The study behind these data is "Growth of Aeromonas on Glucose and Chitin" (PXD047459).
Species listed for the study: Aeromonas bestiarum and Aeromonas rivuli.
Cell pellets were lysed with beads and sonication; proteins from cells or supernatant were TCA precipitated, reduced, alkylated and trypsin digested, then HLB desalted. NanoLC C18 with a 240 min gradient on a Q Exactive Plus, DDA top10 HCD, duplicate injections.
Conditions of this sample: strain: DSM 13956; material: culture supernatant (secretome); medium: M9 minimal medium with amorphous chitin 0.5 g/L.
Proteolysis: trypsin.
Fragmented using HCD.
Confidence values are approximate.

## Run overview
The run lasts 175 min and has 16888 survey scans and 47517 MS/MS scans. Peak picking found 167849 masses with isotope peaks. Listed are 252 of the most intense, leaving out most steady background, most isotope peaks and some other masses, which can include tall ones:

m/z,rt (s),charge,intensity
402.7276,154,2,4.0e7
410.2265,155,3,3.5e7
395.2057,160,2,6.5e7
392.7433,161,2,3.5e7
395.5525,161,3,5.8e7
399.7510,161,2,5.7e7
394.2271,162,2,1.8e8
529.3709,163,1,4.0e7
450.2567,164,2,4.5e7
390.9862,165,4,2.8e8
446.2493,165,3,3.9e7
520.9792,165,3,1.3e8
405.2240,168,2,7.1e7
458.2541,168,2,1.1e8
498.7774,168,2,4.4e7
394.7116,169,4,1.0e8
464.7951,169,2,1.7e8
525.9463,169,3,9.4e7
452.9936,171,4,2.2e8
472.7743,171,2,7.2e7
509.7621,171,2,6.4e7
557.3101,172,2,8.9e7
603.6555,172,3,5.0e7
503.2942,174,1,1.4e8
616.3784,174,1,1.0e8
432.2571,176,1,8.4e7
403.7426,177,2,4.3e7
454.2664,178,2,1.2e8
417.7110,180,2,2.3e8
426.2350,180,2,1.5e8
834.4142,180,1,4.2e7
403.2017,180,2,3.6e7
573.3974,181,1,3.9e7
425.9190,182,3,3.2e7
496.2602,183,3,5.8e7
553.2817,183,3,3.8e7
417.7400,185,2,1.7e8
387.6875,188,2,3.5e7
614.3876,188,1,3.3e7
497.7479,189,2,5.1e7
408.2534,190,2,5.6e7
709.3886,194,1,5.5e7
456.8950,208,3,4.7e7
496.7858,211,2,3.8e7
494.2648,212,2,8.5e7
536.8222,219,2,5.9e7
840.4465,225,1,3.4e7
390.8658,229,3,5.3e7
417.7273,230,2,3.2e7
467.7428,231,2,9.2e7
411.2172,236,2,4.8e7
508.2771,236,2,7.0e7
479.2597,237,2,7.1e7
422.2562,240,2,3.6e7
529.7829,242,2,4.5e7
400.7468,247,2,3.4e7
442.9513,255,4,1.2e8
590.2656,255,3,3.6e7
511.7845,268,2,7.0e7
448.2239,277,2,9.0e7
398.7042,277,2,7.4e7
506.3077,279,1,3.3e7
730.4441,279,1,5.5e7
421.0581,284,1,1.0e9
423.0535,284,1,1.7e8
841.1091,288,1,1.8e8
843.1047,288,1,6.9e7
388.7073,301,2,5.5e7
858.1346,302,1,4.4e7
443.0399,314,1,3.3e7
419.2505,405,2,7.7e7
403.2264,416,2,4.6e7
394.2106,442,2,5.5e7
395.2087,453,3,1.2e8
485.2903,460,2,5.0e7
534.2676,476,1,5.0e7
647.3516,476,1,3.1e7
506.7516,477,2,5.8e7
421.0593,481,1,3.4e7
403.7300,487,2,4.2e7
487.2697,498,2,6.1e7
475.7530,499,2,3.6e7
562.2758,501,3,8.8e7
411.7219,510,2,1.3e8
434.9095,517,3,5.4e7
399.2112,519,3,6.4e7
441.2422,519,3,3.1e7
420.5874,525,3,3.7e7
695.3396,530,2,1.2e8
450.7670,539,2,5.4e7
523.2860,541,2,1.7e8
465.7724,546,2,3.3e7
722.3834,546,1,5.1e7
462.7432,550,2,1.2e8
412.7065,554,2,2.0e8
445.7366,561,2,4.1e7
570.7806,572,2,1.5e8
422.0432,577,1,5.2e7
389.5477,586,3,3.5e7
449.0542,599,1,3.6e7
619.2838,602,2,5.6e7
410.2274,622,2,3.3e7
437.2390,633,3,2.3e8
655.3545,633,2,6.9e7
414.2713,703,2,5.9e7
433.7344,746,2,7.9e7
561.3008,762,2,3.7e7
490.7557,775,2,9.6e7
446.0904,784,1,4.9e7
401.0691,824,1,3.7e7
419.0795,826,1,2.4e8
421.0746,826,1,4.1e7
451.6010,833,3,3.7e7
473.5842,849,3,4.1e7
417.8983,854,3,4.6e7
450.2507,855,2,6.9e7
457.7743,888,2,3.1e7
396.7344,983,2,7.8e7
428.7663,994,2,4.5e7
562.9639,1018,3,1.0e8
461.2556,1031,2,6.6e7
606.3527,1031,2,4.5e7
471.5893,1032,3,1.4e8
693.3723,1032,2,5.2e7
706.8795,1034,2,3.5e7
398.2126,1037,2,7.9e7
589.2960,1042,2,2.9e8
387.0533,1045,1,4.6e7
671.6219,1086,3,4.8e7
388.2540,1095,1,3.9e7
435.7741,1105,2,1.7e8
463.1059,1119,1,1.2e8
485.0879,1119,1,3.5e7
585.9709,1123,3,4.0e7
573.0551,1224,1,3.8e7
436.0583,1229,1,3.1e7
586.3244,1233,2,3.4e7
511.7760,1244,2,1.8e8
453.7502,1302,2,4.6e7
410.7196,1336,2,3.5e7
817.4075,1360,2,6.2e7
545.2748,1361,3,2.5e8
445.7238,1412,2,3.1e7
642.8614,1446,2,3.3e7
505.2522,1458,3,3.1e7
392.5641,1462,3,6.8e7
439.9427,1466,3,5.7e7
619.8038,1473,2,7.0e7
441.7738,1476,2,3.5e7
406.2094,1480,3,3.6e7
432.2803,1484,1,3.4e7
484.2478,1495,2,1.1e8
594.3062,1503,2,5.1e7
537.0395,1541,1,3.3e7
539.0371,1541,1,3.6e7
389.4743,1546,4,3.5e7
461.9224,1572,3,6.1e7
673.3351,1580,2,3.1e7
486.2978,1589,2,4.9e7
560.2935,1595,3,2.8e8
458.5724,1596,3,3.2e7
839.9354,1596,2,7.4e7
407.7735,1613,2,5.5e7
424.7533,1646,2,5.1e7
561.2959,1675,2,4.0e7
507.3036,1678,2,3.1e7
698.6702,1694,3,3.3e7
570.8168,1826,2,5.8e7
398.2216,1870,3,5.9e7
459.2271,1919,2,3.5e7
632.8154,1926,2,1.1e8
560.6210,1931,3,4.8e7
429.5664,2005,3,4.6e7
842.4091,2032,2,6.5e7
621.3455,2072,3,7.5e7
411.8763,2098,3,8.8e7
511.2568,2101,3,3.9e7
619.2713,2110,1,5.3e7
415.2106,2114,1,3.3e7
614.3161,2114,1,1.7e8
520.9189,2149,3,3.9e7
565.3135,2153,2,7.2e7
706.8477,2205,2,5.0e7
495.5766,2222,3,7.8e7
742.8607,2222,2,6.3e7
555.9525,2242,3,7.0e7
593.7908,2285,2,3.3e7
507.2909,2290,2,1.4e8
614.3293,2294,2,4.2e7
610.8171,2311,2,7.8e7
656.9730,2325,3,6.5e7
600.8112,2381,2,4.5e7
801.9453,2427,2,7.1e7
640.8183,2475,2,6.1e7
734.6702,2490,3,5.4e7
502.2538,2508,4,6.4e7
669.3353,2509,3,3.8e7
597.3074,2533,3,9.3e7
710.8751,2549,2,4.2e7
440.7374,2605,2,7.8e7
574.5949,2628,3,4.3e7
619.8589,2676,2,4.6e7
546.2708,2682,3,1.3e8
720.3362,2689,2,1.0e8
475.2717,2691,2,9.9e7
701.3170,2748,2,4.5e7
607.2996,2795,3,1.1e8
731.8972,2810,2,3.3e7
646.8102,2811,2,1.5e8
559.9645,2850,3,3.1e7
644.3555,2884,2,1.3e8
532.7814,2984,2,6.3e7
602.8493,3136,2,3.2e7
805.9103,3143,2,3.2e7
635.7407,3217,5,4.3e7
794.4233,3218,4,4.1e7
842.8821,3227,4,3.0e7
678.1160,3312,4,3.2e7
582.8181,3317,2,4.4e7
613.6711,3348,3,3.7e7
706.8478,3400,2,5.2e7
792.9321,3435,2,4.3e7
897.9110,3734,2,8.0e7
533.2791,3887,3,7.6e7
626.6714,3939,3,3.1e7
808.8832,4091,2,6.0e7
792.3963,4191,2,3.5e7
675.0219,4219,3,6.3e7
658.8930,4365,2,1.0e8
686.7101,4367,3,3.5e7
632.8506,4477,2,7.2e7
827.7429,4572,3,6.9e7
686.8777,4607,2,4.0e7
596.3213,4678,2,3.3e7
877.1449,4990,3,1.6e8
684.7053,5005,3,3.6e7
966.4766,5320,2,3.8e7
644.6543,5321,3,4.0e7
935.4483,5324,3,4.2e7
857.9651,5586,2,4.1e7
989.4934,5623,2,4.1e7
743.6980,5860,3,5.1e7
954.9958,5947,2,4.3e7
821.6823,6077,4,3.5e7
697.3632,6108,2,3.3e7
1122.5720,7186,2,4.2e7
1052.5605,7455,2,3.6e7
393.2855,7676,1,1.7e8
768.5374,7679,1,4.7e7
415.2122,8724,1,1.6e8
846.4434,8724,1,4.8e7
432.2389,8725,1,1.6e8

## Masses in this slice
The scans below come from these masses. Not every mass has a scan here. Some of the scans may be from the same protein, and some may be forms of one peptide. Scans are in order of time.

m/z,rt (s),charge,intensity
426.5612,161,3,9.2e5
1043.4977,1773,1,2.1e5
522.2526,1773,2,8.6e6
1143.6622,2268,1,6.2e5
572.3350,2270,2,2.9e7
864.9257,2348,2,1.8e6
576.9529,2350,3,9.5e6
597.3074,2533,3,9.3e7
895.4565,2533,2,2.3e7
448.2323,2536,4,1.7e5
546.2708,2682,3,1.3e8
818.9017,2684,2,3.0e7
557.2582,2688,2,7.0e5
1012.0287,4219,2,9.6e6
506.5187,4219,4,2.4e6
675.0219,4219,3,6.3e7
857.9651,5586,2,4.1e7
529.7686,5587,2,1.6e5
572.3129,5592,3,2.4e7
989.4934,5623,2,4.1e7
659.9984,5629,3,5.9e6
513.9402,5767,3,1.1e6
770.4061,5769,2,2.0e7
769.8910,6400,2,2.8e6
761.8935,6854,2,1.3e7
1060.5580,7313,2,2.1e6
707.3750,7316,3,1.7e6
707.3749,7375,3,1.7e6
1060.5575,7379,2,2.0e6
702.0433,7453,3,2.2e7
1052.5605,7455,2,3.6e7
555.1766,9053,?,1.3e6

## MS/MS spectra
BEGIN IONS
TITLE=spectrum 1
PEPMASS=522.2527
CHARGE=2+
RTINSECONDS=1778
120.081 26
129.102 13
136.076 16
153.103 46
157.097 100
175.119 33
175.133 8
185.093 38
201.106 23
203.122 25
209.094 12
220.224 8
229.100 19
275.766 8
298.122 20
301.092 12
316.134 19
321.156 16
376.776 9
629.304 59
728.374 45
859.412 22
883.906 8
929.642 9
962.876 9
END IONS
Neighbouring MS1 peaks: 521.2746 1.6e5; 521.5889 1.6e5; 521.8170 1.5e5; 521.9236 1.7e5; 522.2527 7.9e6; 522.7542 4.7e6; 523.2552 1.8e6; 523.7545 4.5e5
Fragment assignments: a2 at 157.097, y5 at 629.304, y6 at 728.374, b2 at 185.093, y1 at 175.119, immonium F at 120.081, int(PM-CO) at 201.106, y7 at 859.412, b3-H2O at 298.122, int(PM) at 229.100, b3 at 316.134, immonium Y at 136.076, y2-NH3 at 321.156
Putative peptide: SPMVGSFYR, 99%
From: Biotin carboxyl carrier protein of acetyl-CoA carboxylase (accB, A0AAW7HZK1, Aeromonas bestiarum)

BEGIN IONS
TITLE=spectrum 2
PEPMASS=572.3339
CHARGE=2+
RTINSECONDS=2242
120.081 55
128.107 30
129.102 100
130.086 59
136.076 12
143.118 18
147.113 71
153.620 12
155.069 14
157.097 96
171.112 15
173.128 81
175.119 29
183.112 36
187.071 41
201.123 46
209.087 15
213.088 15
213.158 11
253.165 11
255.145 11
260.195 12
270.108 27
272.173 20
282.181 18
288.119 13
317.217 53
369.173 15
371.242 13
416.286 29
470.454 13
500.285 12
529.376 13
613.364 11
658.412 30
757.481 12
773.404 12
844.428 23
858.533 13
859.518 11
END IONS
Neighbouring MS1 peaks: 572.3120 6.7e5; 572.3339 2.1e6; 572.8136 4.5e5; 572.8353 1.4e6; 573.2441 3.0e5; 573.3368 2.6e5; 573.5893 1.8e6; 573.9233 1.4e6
Fragment assignments: a2 at 129.102, b2 at 157.097, int(TV-CO) at 173.128, y1 at 147.113, y1-NH3 at 130.086, y3 at 317.217, int(TV) at 201.123, int(GE) at 187.071, int(TV-H2O) at 183.112, y6 at 658.412, y4 at 416.286, int(GET-H2O) at 270.108, int(GI-CO) at 143.118, int(GI) at 171.112, b4-H2O at 369.173, int(GET) at 288.119, y8 at 858.533, y2 at 260.195, y7 at 757.481, int(IV) at 213.158
Putative peptide: VGETVEIVGIK, 99%
From: Elongation factor Tu (tuf, A0AAP4JDX4, Aeromonas bestiarum)

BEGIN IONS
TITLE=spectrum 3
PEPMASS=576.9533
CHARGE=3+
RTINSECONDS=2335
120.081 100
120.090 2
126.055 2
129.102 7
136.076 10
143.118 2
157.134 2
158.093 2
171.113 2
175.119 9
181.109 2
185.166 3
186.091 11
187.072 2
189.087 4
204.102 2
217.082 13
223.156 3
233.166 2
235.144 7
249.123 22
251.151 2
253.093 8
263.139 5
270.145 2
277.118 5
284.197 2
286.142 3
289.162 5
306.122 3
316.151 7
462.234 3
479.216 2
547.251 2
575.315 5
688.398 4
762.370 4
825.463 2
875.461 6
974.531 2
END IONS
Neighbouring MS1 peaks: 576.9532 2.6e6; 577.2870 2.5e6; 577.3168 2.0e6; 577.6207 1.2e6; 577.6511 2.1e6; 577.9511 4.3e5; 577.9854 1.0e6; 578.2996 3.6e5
Fragment assignments: immonium F at 120.081, a2 at 249.123, int(ES) at 217.082, immonium Y at 136.076, y1 at 175.119, int(SEV) at 316.151, int(VY-CO) at 235.144, y8 at 875.461, y3 at 289.162, b2 at 277.118, int(VY) at 263.139, y7 at 762.370, int(ES-CO) at 189.087, int(EG) at 187.072, y9 at 974.531, y5 at 547.251, y1-NH3 at 158.093, int(SEVY) at 479.216
Putative peptide: FESEVYVLSKEEGGR, 99%
From: Elongation factor Tu (tuf, A0AAP4JDX4, Aeromonas bestiarum)
Likely interfering peptide: HDAVLAAGGLHIIGTER [z=3] - b2 at 253.093, y4 at 462.234, y5 at 575.315, y6 at 688.398, y7 at 825.463

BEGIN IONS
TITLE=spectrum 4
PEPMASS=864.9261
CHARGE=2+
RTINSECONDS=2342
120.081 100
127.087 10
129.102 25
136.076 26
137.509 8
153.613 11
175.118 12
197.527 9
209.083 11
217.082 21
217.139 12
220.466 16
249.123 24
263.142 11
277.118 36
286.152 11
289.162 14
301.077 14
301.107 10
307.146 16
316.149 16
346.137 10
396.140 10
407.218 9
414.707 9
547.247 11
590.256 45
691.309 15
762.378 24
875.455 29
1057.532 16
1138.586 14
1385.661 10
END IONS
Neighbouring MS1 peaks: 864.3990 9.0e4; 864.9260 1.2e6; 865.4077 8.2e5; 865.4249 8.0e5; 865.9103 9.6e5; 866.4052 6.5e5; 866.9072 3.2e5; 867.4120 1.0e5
The same neutral mass as scan 3, at another charge and at about the same time. Shared peaks include that scan's b2, y1, y3, y5, y7 and y8.
Fragment assignments: immonium F at 120.081, b2 at 277.118, y8 at 875.455, immonium Y at 136.076, y7 at 762.378, a2 at 249.123, int(ES) at 217.082, int(SEV) at 316.149, y3 at 289.162, y1 at 175.118, y5 at 547.247, b3-H2O at 346.137
Putative peptide: FESEVYVLSKEEGGR, 90%
From: Elongation factor Tu (tuf, A0AAP4JDX4, Aeromonas bestiarum)

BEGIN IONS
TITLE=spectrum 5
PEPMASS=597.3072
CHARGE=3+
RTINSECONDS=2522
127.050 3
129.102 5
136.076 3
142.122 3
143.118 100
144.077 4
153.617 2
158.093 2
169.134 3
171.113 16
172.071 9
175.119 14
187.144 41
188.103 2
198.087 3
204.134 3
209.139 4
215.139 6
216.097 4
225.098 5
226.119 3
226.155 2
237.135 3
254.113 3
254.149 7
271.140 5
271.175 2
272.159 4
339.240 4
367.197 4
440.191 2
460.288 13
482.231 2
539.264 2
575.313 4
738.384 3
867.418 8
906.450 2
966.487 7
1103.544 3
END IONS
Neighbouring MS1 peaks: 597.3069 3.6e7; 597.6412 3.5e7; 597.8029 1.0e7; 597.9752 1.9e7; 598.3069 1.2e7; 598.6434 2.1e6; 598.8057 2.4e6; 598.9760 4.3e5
Fragment assignments: a2 at 143.118, int(IT-CO) at 187.144, b2 at 171.113, y1 at 175.119, y4 at 460.288, y7 at 867.418, b3-H2O at 254.149, y8 at 966.487, int(IT) at 215.139, int(SH) at 225.098, int(NT) at 216.097, b3 at 272.159, y5 at 575.313, int(HV-CO) at 209.139, int(NT-H2O) at 198.087, immonium Y at 136.076, int(HV) at 237.135, y9 at 1103.544, int(NTSH) at 440.191, y2-NH3 at 271.175, int(NT-CO) at 188.103, y1-NH3 at 158.093
Putative peptide: GITINTSHVEYDTAIR, 99%
From: Elongation factor Tu (tuf, A0AAP4JDX4, Aeromonas bestiarum)

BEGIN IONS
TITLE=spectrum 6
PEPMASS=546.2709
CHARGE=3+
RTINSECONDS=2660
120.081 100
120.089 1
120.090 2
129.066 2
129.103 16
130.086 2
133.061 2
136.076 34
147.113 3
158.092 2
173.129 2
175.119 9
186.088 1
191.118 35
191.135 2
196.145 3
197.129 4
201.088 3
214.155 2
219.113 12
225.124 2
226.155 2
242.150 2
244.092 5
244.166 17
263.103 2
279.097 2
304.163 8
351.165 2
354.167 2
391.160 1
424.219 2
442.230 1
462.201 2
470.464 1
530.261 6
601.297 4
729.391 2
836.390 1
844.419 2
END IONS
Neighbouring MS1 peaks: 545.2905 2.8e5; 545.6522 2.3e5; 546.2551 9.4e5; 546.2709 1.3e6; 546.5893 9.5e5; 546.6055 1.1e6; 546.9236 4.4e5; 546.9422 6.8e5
Fragment assignments: immonium F at 120.081, a2 at 191.118, b2 at 219.113, y1 at 175.119, y2 at 304.163, y4 at 530.261, int(DQ) at 244.092, y5 at 601.297, y7 at 844.419, int(QI-CO) at 214.155, int(FD) at 263.103, y6 at 729.391, int(QI) at 242.150, y1-NH3 at 158.092, int(AFDQ) at 462.201, int(FDQ) at 391.160
Putative peptide: AFAFDQIDKAPEER, 99%
From: Elongation factor Tu (tuf, A0AAP4JDX4, Aeromonas bestiarum)

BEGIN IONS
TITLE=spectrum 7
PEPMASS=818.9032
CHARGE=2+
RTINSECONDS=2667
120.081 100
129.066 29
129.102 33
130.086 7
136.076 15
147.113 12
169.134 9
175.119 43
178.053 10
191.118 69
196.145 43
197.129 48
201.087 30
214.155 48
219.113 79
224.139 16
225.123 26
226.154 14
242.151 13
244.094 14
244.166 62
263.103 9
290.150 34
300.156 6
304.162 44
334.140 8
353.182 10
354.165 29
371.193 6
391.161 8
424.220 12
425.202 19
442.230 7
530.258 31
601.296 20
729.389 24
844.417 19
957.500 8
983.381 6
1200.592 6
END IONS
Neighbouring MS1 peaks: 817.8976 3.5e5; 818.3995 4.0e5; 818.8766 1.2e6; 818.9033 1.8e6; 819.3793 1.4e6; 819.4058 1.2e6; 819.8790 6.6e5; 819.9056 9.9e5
Same neutral mass as scan 6, in a different charge state and at about the same time. The peaks in common include that scan's b2, y1, y2, y4, y5, y6 and y7.
Fragment assignments: immonium F at 120.081, b2 at 219.113, a2 at 191.118, int(QI-CO) at 214.155, y2 at 304.162, y1 at 175.119, b3 at 290.150, y4 at 530.258, y6 at 729.389, y5 at 601.296, y7 at 844.417, int(DQ) at 244.094, int(QI) at 242.151, int(FD) at 263.103, int(FDQ) at 391.161, int(AFD) at 334.140, y8 at 957.500, y10 at 1200.592
Putative peptide: AFAFDQIDKAPEER, 99%
From: Elongation factor Tu (tuf, A0AAP4JDX4, Aeromonas bestiarum)

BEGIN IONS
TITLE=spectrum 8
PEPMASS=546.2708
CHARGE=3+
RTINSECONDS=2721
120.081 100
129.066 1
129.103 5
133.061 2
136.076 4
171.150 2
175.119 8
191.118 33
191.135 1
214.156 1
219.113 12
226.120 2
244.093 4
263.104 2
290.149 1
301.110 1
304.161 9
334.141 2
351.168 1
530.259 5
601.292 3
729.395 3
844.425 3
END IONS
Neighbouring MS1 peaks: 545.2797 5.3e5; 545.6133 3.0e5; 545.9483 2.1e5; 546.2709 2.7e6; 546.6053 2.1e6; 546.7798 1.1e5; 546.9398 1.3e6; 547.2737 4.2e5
Same precursor as scan 6. Recurring here: scan 6's b2, y1, y2, y4, y5, y6 and y7.
Fragment assignments: immonium F at 120.081, a2 at 191.118, b2 at 219.113, y2 at 304.161, y1 at 175.119, y4 at 530.259, int(DQ) at 244.093, y5 at 601.292, y7 at 844.425, y6 at 729.395, int(AFD) at 334.141, int(FD) at 263.104, b3 at 290.149
Putative peptide: AFAFDQIDKAPEER, 99%
From: Elongation factor Tu (tuf, A0AAP4JDX4, Aeromonas bestiarum)

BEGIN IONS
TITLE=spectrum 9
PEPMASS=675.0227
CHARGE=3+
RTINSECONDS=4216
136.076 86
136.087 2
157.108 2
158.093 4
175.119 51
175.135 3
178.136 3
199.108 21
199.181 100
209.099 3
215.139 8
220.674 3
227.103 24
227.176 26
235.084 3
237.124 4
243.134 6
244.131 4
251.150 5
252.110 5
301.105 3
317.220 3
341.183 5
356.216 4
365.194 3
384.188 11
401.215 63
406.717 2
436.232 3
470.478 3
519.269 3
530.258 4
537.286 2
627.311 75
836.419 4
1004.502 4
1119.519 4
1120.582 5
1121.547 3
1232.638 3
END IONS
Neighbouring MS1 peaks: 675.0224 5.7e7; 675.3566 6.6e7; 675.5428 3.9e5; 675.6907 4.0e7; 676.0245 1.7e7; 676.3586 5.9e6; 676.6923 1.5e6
Fragment assignments: a2 at 199.181, immonium Y at 136.076, y5 at 627.311, y3 at 401.215, y1 at 175.119, b2 at 227.176, int(PE) at 227.103, int(PE-CO) at 199.108, y3-NH3 at 384.188, int(IE-CO) at 215.139, int(IE) at 243.134, int(HL) at 251.150, b10 at 1120.582, int(NH) at 252.110, y1-NH3 at 158.093, y8 at 1004.502, y9 at 1119.519, y4 at 530.258, b3 at 356.216, y10 at 1232.638, int(LANH) at 436.232, int(NHL) at 365.194, y1-H2O at 157.108
Putative peptide: IIELANHLDTYIPEPER, 99%
From: Elongation factor Tu (tuf, A0AAP4JDX4, Aeromonas bestiarum)

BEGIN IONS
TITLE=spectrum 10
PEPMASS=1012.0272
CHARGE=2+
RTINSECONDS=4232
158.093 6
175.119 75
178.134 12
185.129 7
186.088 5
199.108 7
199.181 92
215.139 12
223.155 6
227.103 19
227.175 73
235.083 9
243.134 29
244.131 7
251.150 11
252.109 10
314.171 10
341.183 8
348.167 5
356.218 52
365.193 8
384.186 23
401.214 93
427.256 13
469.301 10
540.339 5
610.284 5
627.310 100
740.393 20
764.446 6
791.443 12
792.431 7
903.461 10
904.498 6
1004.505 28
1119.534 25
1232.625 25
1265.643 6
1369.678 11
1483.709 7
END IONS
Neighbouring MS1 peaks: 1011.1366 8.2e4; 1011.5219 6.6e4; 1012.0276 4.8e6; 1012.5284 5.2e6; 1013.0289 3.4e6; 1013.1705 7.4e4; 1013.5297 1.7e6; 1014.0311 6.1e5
The same neutral mass as scan 9, at another charge and at about the same time. The peaks in common include that scan's b2, b3, y1, y3, y5, y8, y9 and y10.
Fragment assignments: y5 at 627.310, y3 at 401.214, a2 at 199.181, y1 at 175.119, b2 at 227.175, b3 at 356.218, int(IE) at 243.134, y8 at 1004.505, y10 at 1232.625, y9 at 1119.534, y3-NH3 at 384.186, y6 at 740.393, int(PE) at 227.103, int(IELA) at 427.256, int(IE-CO) at 215.139, b7 at 791.443, y11 at 1369.678, int(HL) at 251.150, y7 at 903.461, int(NH) at 252.109, int(ELA) at 314.171, b4 at 469.301, int(NHL) at 365.193, int(LA) at 185.129, int(PE-CO) at 199.108, y12 at 1483.709, int(HL-CO) at 223.155, y1-NH3 at 158.093, b11-H2O at 1265.643, b5 at 540.339, y5-NH3 at 610.284, int(AN) at 186.088
Putative peptide: IIELANHLDTYIPEPER, 99%
From: Elongation factor Tu (tuf, A0AAP4JDX4, Aeromonas bestiarum)

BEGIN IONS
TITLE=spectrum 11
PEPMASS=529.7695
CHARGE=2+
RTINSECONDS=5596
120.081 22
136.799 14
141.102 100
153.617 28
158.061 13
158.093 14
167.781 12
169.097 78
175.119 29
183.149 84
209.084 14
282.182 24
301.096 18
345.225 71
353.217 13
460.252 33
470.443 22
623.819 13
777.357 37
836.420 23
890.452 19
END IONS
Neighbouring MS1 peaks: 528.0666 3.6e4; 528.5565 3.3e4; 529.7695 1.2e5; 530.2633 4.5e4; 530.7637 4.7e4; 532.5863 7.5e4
Fragment assignments: a2 at 141.102, b2 at 169.097, y3 at 345.225, y7 at 777.357, y4 at 460.252, y1 at 175.119, b3 at 282.182, y8 at 890.452, y1-NH3 at 158.093, b4 at 353.217
Putative peptide: APIAMDDGLR, 99%
From: Elongation factor Tu (tuf, A0AAP4JDX4, Aeromonas bestiarum)

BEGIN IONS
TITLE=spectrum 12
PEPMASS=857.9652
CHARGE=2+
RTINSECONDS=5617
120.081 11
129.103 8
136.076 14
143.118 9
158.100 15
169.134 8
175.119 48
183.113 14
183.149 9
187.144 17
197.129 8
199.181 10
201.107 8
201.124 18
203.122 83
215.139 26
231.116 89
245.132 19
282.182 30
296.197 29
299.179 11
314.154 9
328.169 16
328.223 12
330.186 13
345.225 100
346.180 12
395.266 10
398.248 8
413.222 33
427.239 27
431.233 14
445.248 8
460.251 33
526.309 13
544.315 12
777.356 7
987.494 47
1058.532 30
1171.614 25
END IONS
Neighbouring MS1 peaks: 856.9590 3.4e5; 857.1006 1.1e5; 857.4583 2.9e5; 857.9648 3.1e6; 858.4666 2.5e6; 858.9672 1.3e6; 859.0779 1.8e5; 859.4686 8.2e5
Compared with scan 11, the neutral mass is about 656.39 Da heavier. The two peak together, so the shorter may have broken off the longer in the ion source. Recurring here: that scan's y1, y3, y4 and y7.
Fragment assignments: y3 at 345.225, b2 at 231.116, a2 at 203.122, y1 at 175.119, y9 at 987.494, y4 at 460.251, b4-H2O at 413.222, int(IAP) at 282.182, y10 at 1058.532, int(TL) at 215.139, y11 at 1171.614, int(VT) at 201.124, int(TL-CO) at 187.144, b4 at 431.233, int(VT-H2O) at 183.113, b5-H2O at 526.309, b3 at 330.186, int(TLI) at 328.223, b5 at 544.315, int(LIAP) at 395.266, int(TL-H2O) at 197.129, y7 at 777.356
Putative peptide: MVVTLIAPIAMDDGLR, 99%
From: Elongation factor Tu (tuf, A0AAP4JDX4, Aeromonas bestiarum)

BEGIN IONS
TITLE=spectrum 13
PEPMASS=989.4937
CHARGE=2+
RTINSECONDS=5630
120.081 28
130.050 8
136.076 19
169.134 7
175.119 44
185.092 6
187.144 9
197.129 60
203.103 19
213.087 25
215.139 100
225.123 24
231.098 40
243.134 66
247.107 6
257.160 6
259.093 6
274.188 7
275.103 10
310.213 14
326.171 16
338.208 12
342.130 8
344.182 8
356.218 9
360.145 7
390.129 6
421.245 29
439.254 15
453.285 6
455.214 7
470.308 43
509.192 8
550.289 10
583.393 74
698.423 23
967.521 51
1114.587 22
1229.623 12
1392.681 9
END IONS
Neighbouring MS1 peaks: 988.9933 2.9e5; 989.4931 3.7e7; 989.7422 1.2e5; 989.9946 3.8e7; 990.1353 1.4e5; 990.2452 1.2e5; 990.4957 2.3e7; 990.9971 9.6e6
Fragment assignments: a2 at 215.139, y5 at 583.393, b2 at 243.134, int(PV) at 197.129, y9 at 967.521, y1 at 175.119, y4 at 470.308, int(TE) at 231.098, immonium F at 120.081, int(TE-H2O) at 213.087, b2-H2O at 225.123, y6 at 698.423, y10 at 1114.587, immonium Y at 136.076, int(TE-CO) at 203.103, int(DLP) at 326.171, b4-H2O at 439.254, int(LPV) at 310.213, y11 at 1229.623, b3-H2O at 338.208, y12 at 1392.681, b3 at 356.218, int(LTE) at 344.182, y2 at 274.188, int(PV-CO) at 169.134, y4-NH3 at 453.285, y2-NH3 at 257.160
Putative peptide: ELLTEYDFPGDDLPVVR, 99%
From: Elongation factor Tu (tuf, A0AAP4JDX4, Aeromonas bestiarum)

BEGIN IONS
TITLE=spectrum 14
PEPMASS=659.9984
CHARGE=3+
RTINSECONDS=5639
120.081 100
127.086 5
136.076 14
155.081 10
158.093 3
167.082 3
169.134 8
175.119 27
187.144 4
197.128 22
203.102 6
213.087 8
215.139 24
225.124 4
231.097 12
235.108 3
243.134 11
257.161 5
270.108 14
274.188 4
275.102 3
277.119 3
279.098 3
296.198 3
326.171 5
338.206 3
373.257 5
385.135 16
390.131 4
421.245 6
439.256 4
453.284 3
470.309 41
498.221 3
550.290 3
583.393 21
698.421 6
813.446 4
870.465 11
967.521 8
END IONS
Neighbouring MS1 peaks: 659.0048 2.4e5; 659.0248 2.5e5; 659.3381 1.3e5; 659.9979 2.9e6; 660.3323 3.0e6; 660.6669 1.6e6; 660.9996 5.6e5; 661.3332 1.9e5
Same neutral mass as scan 13, at another charge and at about the same time. The peaks in common include that scan's b2, y1, y2, y4, y5, y6 and y9.
Fragment assignments: immonium F at 120.081, y4 at 470.309, y1 at 175.119, a2 at 215.139, int(PV) at 197.128, y5 at 583.393, int(PGDD) at 385.135, int(PGD) at 270.108, immonium Y at 136.076, int(TE) at 231.097, b2 at 243.134, y8 at 870.465, int(PG) at 155.081, int(PV-CO) at 169.134, y9 at 967.521, int(TE-H2O) at 213.087, int(TE-CO) at 203.102, y6 at 698.421, y2-NH3 at 257.161, int(PG-CO) at 127.086, y3 at 373.257, int(DLP) at 326.171, y7 at 813.446, y2 at 274.188, b2-H2O at 225.124, b4-H2O at 439.256, y4-NH3 at 453.284, int(YD) at 279.098, int(PVV) at 296.198, y1-NH3 at 158.093, b3-H2O at 338.206, int(PGDDL) at 498.221
Putative peptide: ELLTEYDFPGDDLPVVR, 99%
From: Elongation factor Tu (tuf, A0AAP4JDX4, Aeromonas bestiarum)

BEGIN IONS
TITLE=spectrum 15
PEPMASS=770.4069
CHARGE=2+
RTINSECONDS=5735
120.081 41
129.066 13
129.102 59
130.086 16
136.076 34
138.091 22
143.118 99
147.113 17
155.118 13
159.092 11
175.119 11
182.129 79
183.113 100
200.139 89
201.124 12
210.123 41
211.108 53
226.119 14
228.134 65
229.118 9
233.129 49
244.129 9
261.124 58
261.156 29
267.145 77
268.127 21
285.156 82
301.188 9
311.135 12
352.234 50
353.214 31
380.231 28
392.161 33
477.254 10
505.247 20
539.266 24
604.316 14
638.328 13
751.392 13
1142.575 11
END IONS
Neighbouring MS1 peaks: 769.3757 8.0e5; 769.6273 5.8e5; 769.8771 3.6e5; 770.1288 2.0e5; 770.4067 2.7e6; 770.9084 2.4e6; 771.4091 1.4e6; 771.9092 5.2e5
Fragment assignments: a2 at 200.139, b3 at 285.156, b3-H2O at 267.145, b2 at 228.134, y1-H2O at 129.102, int(PY) at 261.124, b2-NH3 at 211.108, int(PY-CO) at 233.129, immonium F at 120.081, b2-H2O at 210.123, immonium Y at 136.076, int(PYM) at 392.161, y2 at 261.156, b4-H2O at 380.231, y4 at 539.266, b3-NH3 at 268.127, int(IPYM) at 505.247, y1 at 147.113, y1-NH3 at 130.086, int(PYMIV) at 604.316, y5 at 638.328, y9 at 1142.575, y2-NH3 at 244.129
Putative peptide: QVGIPYMIVFMNK, 99%
From: Elongation factor Tu (tuf, A0AAP4JDX4, Aeromonas bestiarum)

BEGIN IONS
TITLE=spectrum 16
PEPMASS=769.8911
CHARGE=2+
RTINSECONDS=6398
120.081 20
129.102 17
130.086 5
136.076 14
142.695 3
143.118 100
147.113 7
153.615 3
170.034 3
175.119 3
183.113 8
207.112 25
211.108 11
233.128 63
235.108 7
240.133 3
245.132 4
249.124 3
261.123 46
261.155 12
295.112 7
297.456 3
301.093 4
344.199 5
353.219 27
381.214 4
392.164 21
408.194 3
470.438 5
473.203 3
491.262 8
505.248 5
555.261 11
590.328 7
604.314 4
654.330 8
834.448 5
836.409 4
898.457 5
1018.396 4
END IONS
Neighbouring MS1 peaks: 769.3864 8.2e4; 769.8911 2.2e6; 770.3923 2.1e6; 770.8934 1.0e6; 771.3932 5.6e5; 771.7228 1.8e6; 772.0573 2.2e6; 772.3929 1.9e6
Fragment assignments: a4 at 353.219, int(PYM) at 392.164, immonium F at 120.081, y1-H2O at 129.102, immonium Y at 136.076, y2 at 261.155, b2 at 211.108, y4 at 555.261, y4-CH4SO at 491.262, a2 at 183.113, y5 at 654.330, y5-CH4SO at 590.328, y1 at 147.113, y1-NH3 at 130.086, y7 at 898.457, int(IPYM) at 505.248, int(MIV) at 344.199, int(PYMIV) at 604.314, b4 at 381.214, y3 at 408.194, a3 at 240.133
Putative peptide: (pyro)-QVGIPYMIVFM(ox)NK, 99%
From: Elongation factor Tu (tuf, A0AAP4JDX4, Aeromonas bestiarum)

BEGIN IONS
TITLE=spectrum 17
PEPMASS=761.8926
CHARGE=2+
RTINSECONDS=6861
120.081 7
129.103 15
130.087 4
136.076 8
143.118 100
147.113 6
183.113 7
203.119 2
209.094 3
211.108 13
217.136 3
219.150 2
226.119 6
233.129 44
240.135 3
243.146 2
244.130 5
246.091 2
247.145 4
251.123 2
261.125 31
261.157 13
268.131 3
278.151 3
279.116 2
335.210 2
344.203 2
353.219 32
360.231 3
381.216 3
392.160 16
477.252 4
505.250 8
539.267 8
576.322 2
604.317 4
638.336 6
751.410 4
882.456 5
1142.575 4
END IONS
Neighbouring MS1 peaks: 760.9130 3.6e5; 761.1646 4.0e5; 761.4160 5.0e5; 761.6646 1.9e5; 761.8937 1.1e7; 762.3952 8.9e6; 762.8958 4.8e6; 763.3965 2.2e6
Relative to scan 16, the neutral mass is about 16.00 Da lighter. The peaks in common include that scan's b2, b4, y1 and y2. Shifted by that mass: scan 16's y4 to 539.267, y5 to 638.336, y7 to 882.456.
Fragment assignments: a4 at 353.219, y1-H2O at 129.103, b2 at 211.108, y2 at 261.157, int(IPYM) at 505.250, y4 at 539.267, immonium Y at 136.076, a2 at 183.113, immonium F at 120.081, y5 at 638.336, y1 at 147.113, y7 at 882.456, y2-NH3 at 244.130, y6 at 751.410, int(PYMIV) at 604.317, y9 at 1142.575, y1-NH3 at 130.087, a3 at 240.135, b4 at 381.216, int(IVF) at 360.231, b3 at 268.131, int(MIV) at 344.203, y2-H2O at 243.146
Putative peptide: (pyro)-QVGIPYMIVFMNK, 99%
From: Elongation factor Tu (tuf, A0AAP4JDX4, Aeromonas bestiarum)

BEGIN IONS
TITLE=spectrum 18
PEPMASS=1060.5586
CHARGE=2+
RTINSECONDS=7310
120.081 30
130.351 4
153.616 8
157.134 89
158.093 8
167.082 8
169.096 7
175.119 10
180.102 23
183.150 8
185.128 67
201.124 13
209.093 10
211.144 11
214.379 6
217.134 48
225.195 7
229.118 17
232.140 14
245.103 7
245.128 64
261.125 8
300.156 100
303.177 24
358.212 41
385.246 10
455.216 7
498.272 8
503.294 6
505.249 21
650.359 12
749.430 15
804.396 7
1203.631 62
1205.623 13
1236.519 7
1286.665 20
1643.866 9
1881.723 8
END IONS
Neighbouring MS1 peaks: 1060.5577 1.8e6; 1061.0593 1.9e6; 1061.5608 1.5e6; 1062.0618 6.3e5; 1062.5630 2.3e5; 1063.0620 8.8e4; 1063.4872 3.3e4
Fragment assignments: b3 at 300.156, a2 at 157.134, b2 at 185.128, int(PF) at 245.128, y11 at 1203.631, int(PF-CO) at 217.134, int(LPF) at 358.212, immonium F at 120.081, y3 at 303.177, int(PFLM(ox)) at 505.249, y12-CH4SO at 1286.665, int(ID) at 229.118, y7 at 749.430, y2 at 232.140, int(SI) at 201.124, y6 at 650.359, int(LP) at 211.144, y1 at 175.119, int(LP-CO) at 183.150, int(LM(ox)) at 261.125, y1-NH3 at 158.093, int(PIED) at 455.216, y5 at 503.294
Putative peptide: AIDLPFLM(ox)PIEDVFSIAGR, 98%
From: Elongation factor Tu (tuf, A0AAP4JDX4, Aeromonas bestiarum)

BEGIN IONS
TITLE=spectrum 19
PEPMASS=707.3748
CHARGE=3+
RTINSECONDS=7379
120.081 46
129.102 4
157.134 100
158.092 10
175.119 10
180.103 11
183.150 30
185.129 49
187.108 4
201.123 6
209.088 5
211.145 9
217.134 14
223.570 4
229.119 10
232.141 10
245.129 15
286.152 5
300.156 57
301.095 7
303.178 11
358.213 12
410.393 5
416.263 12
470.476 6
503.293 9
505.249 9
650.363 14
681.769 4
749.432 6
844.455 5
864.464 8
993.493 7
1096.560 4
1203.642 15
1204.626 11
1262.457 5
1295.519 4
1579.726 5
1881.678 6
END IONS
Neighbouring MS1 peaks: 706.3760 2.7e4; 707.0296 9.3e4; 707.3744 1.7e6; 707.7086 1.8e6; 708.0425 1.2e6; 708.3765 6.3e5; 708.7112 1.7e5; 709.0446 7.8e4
The same neutral mass as scan 18, at another charge. The peaks in common include scan 18's b3, y1, y2, y3, y5, y6, y7 and y11.
Fragment assignments: a2 at 157.134, b3 at 300.156, b2 at 185.129, immonium F at 120.081, int(LP-CO) at 183.150, int(PF) at 245.129, y11 at 1203.642, y6 at 650.363, int(PF-CO) at 217.134, int(LPF) at 358.213, y4 at 416.263, y3 at 303.178, y1-NH3 at 158.092, y1 at 175.119, int(ID) at 229.119, y2 at 232.141, int(LP) at 211.145, y5 at 503.293, int(PFLM(ox)) at 505.249, y8 at 864.464, y9 at 993.493, int(SI) at 201.123, y7 at 749.432, y3-NH3 at 286.152
Putative peptide: AIDLPFLM(ox)PIEDVFSIAGR, 98%
From: Elongation factor Tu (tuf, A0AAP4JDX4, Aeromonas bestiarum)

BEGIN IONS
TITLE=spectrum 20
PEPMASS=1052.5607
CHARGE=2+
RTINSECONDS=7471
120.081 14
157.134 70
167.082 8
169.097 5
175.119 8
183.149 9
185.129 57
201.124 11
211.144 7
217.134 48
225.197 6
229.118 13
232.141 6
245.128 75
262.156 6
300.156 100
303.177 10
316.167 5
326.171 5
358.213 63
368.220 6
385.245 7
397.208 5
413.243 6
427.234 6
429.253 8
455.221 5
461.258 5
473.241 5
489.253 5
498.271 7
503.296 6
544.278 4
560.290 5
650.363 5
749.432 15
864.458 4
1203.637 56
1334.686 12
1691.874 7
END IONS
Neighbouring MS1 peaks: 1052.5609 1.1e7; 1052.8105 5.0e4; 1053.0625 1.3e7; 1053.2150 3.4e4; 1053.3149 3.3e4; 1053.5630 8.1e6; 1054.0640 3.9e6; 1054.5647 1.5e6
Compared with scan 19, the neutral mass is about 16.00 Da lighter. Recurring here: that scan's y1, y2, y3, y5, y6, y7, y8 and y11.
Fragment assignments: b3 at 300.156, int(PF) at 245.128, a2 at 157.134, int(LPF) at 358.213, b2 at 185.129, y11 at 1203.637, int(PF-CO) at 217.134, y7 at 749.432, immonium F at 120.081, int(ID) at 229.118, y12 at 1334.686, int(SI) at 201.124, y3 at 303.177, int(LP-CO) at 183.149, y1 at 175.119, a4 at 385.245, int(LP) at 211.144, y15 at 1691.874, y2 at 232.141, y5 at 503.296, b4 at 413.243, int(DLPF) at 473.241, int(DLP) at 326.171, int(PFLM) at 489.253, y6 at 650.363, y8 at 864.458
Putative peptide: AIDLPFLMPIEDVFSIAGR, 99%
From: Elongation factor Tu (tuf, A0AAP4JDX4, Aeromonas bestiarum)

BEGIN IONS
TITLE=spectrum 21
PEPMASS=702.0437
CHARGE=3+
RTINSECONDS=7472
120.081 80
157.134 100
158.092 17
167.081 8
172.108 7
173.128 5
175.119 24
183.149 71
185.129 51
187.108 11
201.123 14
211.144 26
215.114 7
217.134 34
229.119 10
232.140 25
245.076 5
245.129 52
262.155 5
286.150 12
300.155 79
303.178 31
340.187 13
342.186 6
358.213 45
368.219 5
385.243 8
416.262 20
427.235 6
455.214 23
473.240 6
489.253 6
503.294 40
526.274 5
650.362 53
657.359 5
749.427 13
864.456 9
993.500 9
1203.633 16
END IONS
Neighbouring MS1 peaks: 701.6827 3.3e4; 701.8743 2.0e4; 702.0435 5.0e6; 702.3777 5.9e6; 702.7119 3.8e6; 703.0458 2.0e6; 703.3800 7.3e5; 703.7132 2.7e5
Same neutral mass as scan 20, at another charge and at about the same time. Shared peaks include scan 20's y1, y2, y3, y5, y6, y7, y8 and y11.
Fragment assignments: a2 at 157.134, immonium F at 120.081, b3 at 300.155, int(LP-CO) at 183.149, y6 at 650.362, int(PF) at 245.129, b2 at 185.129, int(LPF) at 358.213, y5 at 503.294, int(PF-CO) at 217.134, y3 at 303.178, int(LP) at 211.144, y2 at 232.140, y1 at 175.119, int(PIED) at 455.214, y4 at 416.262, y1-NH3 at 158.092, y11 at 1203.633, int(SI) at 201.123, y7 at 749.427, int(PIE) at 340.187, y3-NH3 at 286.150, int(ID) at 229.119, y9 at 993.500, y8 at 864.456, y2-NH3 at 215.114, int(LMP) at 342.186, int(PFLM) at 489.253, int(DLPF) at 473.240, b6 at 657.359, int(ED) at 245.076, int(SI-CO) at 173.128
Putative peptide: AIDLPFLMPIEDVFSIAGR, 99%
From: Elongation factor Tu (tuf, A0AAP4JDX4, Aeromonas bestiarum)

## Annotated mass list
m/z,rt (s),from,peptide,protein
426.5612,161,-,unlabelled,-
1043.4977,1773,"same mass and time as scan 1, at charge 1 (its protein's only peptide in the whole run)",SPMVGSFYR,accB (rests on one peptide)
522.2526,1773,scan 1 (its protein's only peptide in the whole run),SPMVGSFYR,accB (rests on one peptide)
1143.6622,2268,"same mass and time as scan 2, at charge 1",VGETVEIVGIK,tuf
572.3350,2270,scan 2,VGETVEIVGIK,tuf
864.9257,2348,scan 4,FESEVYVLSKEEGGR,tuf
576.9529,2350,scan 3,FESEVYVLSKEEGGR,tuf
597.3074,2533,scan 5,GITINTSHVEYDTAIR,tuf
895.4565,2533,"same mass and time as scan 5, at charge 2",GITINTSHVEYDTAIR,tuf
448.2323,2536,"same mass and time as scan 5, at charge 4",GITINTSHVEYDTAIR,tuf
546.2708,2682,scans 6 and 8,AFAFDQIDKAPEER,tuf
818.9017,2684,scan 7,AFAFDQIDKAPEER,tuf
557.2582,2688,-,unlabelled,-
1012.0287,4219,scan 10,IIELANHLDTYIPEPER,tuf
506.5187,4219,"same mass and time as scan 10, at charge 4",IIELANHLDTYIPEPER,tuf
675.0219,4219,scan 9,IIELANHLDTYIPEPER,tuf
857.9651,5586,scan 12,MVVTLIAPIAMDDGLR,tuf
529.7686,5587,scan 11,APIAMDDGLR,tuf
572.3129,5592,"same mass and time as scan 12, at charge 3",MVVTLIAPIAMDDGLR,tuf
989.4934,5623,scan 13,ELLTEYDFPGDDLPVVR,tuf
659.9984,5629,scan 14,ELLTEYDFPGDDLPVVR,tuf
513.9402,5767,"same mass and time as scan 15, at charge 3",QVGIPYMIVFMNK,tuf
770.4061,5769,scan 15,QVGIPYMIVFMNK,tuf
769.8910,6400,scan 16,(pyro)-QVGIPYMIVFM(ox)NK,tuf
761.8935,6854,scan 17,(pyro)-QVGIPYMIVFMNK,tuf
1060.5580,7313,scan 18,AIDLPFLM(ox)PIEDVFSIAGR,tuf
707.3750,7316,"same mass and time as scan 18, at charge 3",AIDLPFLM(ox)PIEDVFSIAGR,tuf
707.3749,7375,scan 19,AIDLPFLM(ox)PIEDVFSIAGR,tuf
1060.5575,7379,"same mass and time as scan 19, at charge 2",AIDLPFLM(ox)PIEDVFSIAGR,tuf
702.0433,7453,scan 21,AIDLPFLMPIEDVFSIAGR,tuf
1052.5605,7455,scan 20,AIDLPFLMPIEDVFSIAGR,tuf
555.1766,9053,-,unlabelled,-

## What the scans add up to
- Scans 2, 3, 4, 5, 6, 7, 8, 9, 10, 11, 12, 13, 14, 15, 16, 17, 18, 19, 20 and 21: 10 peptides of Elongation factor Tu (tuf, A0AAP4JDX4, Aeromonas bestiarum). These scans cover residues 44-57, 60-75, 125-137, 156-172, 189-224, 239-249, 305-319 and 359-374 of its 394 residues.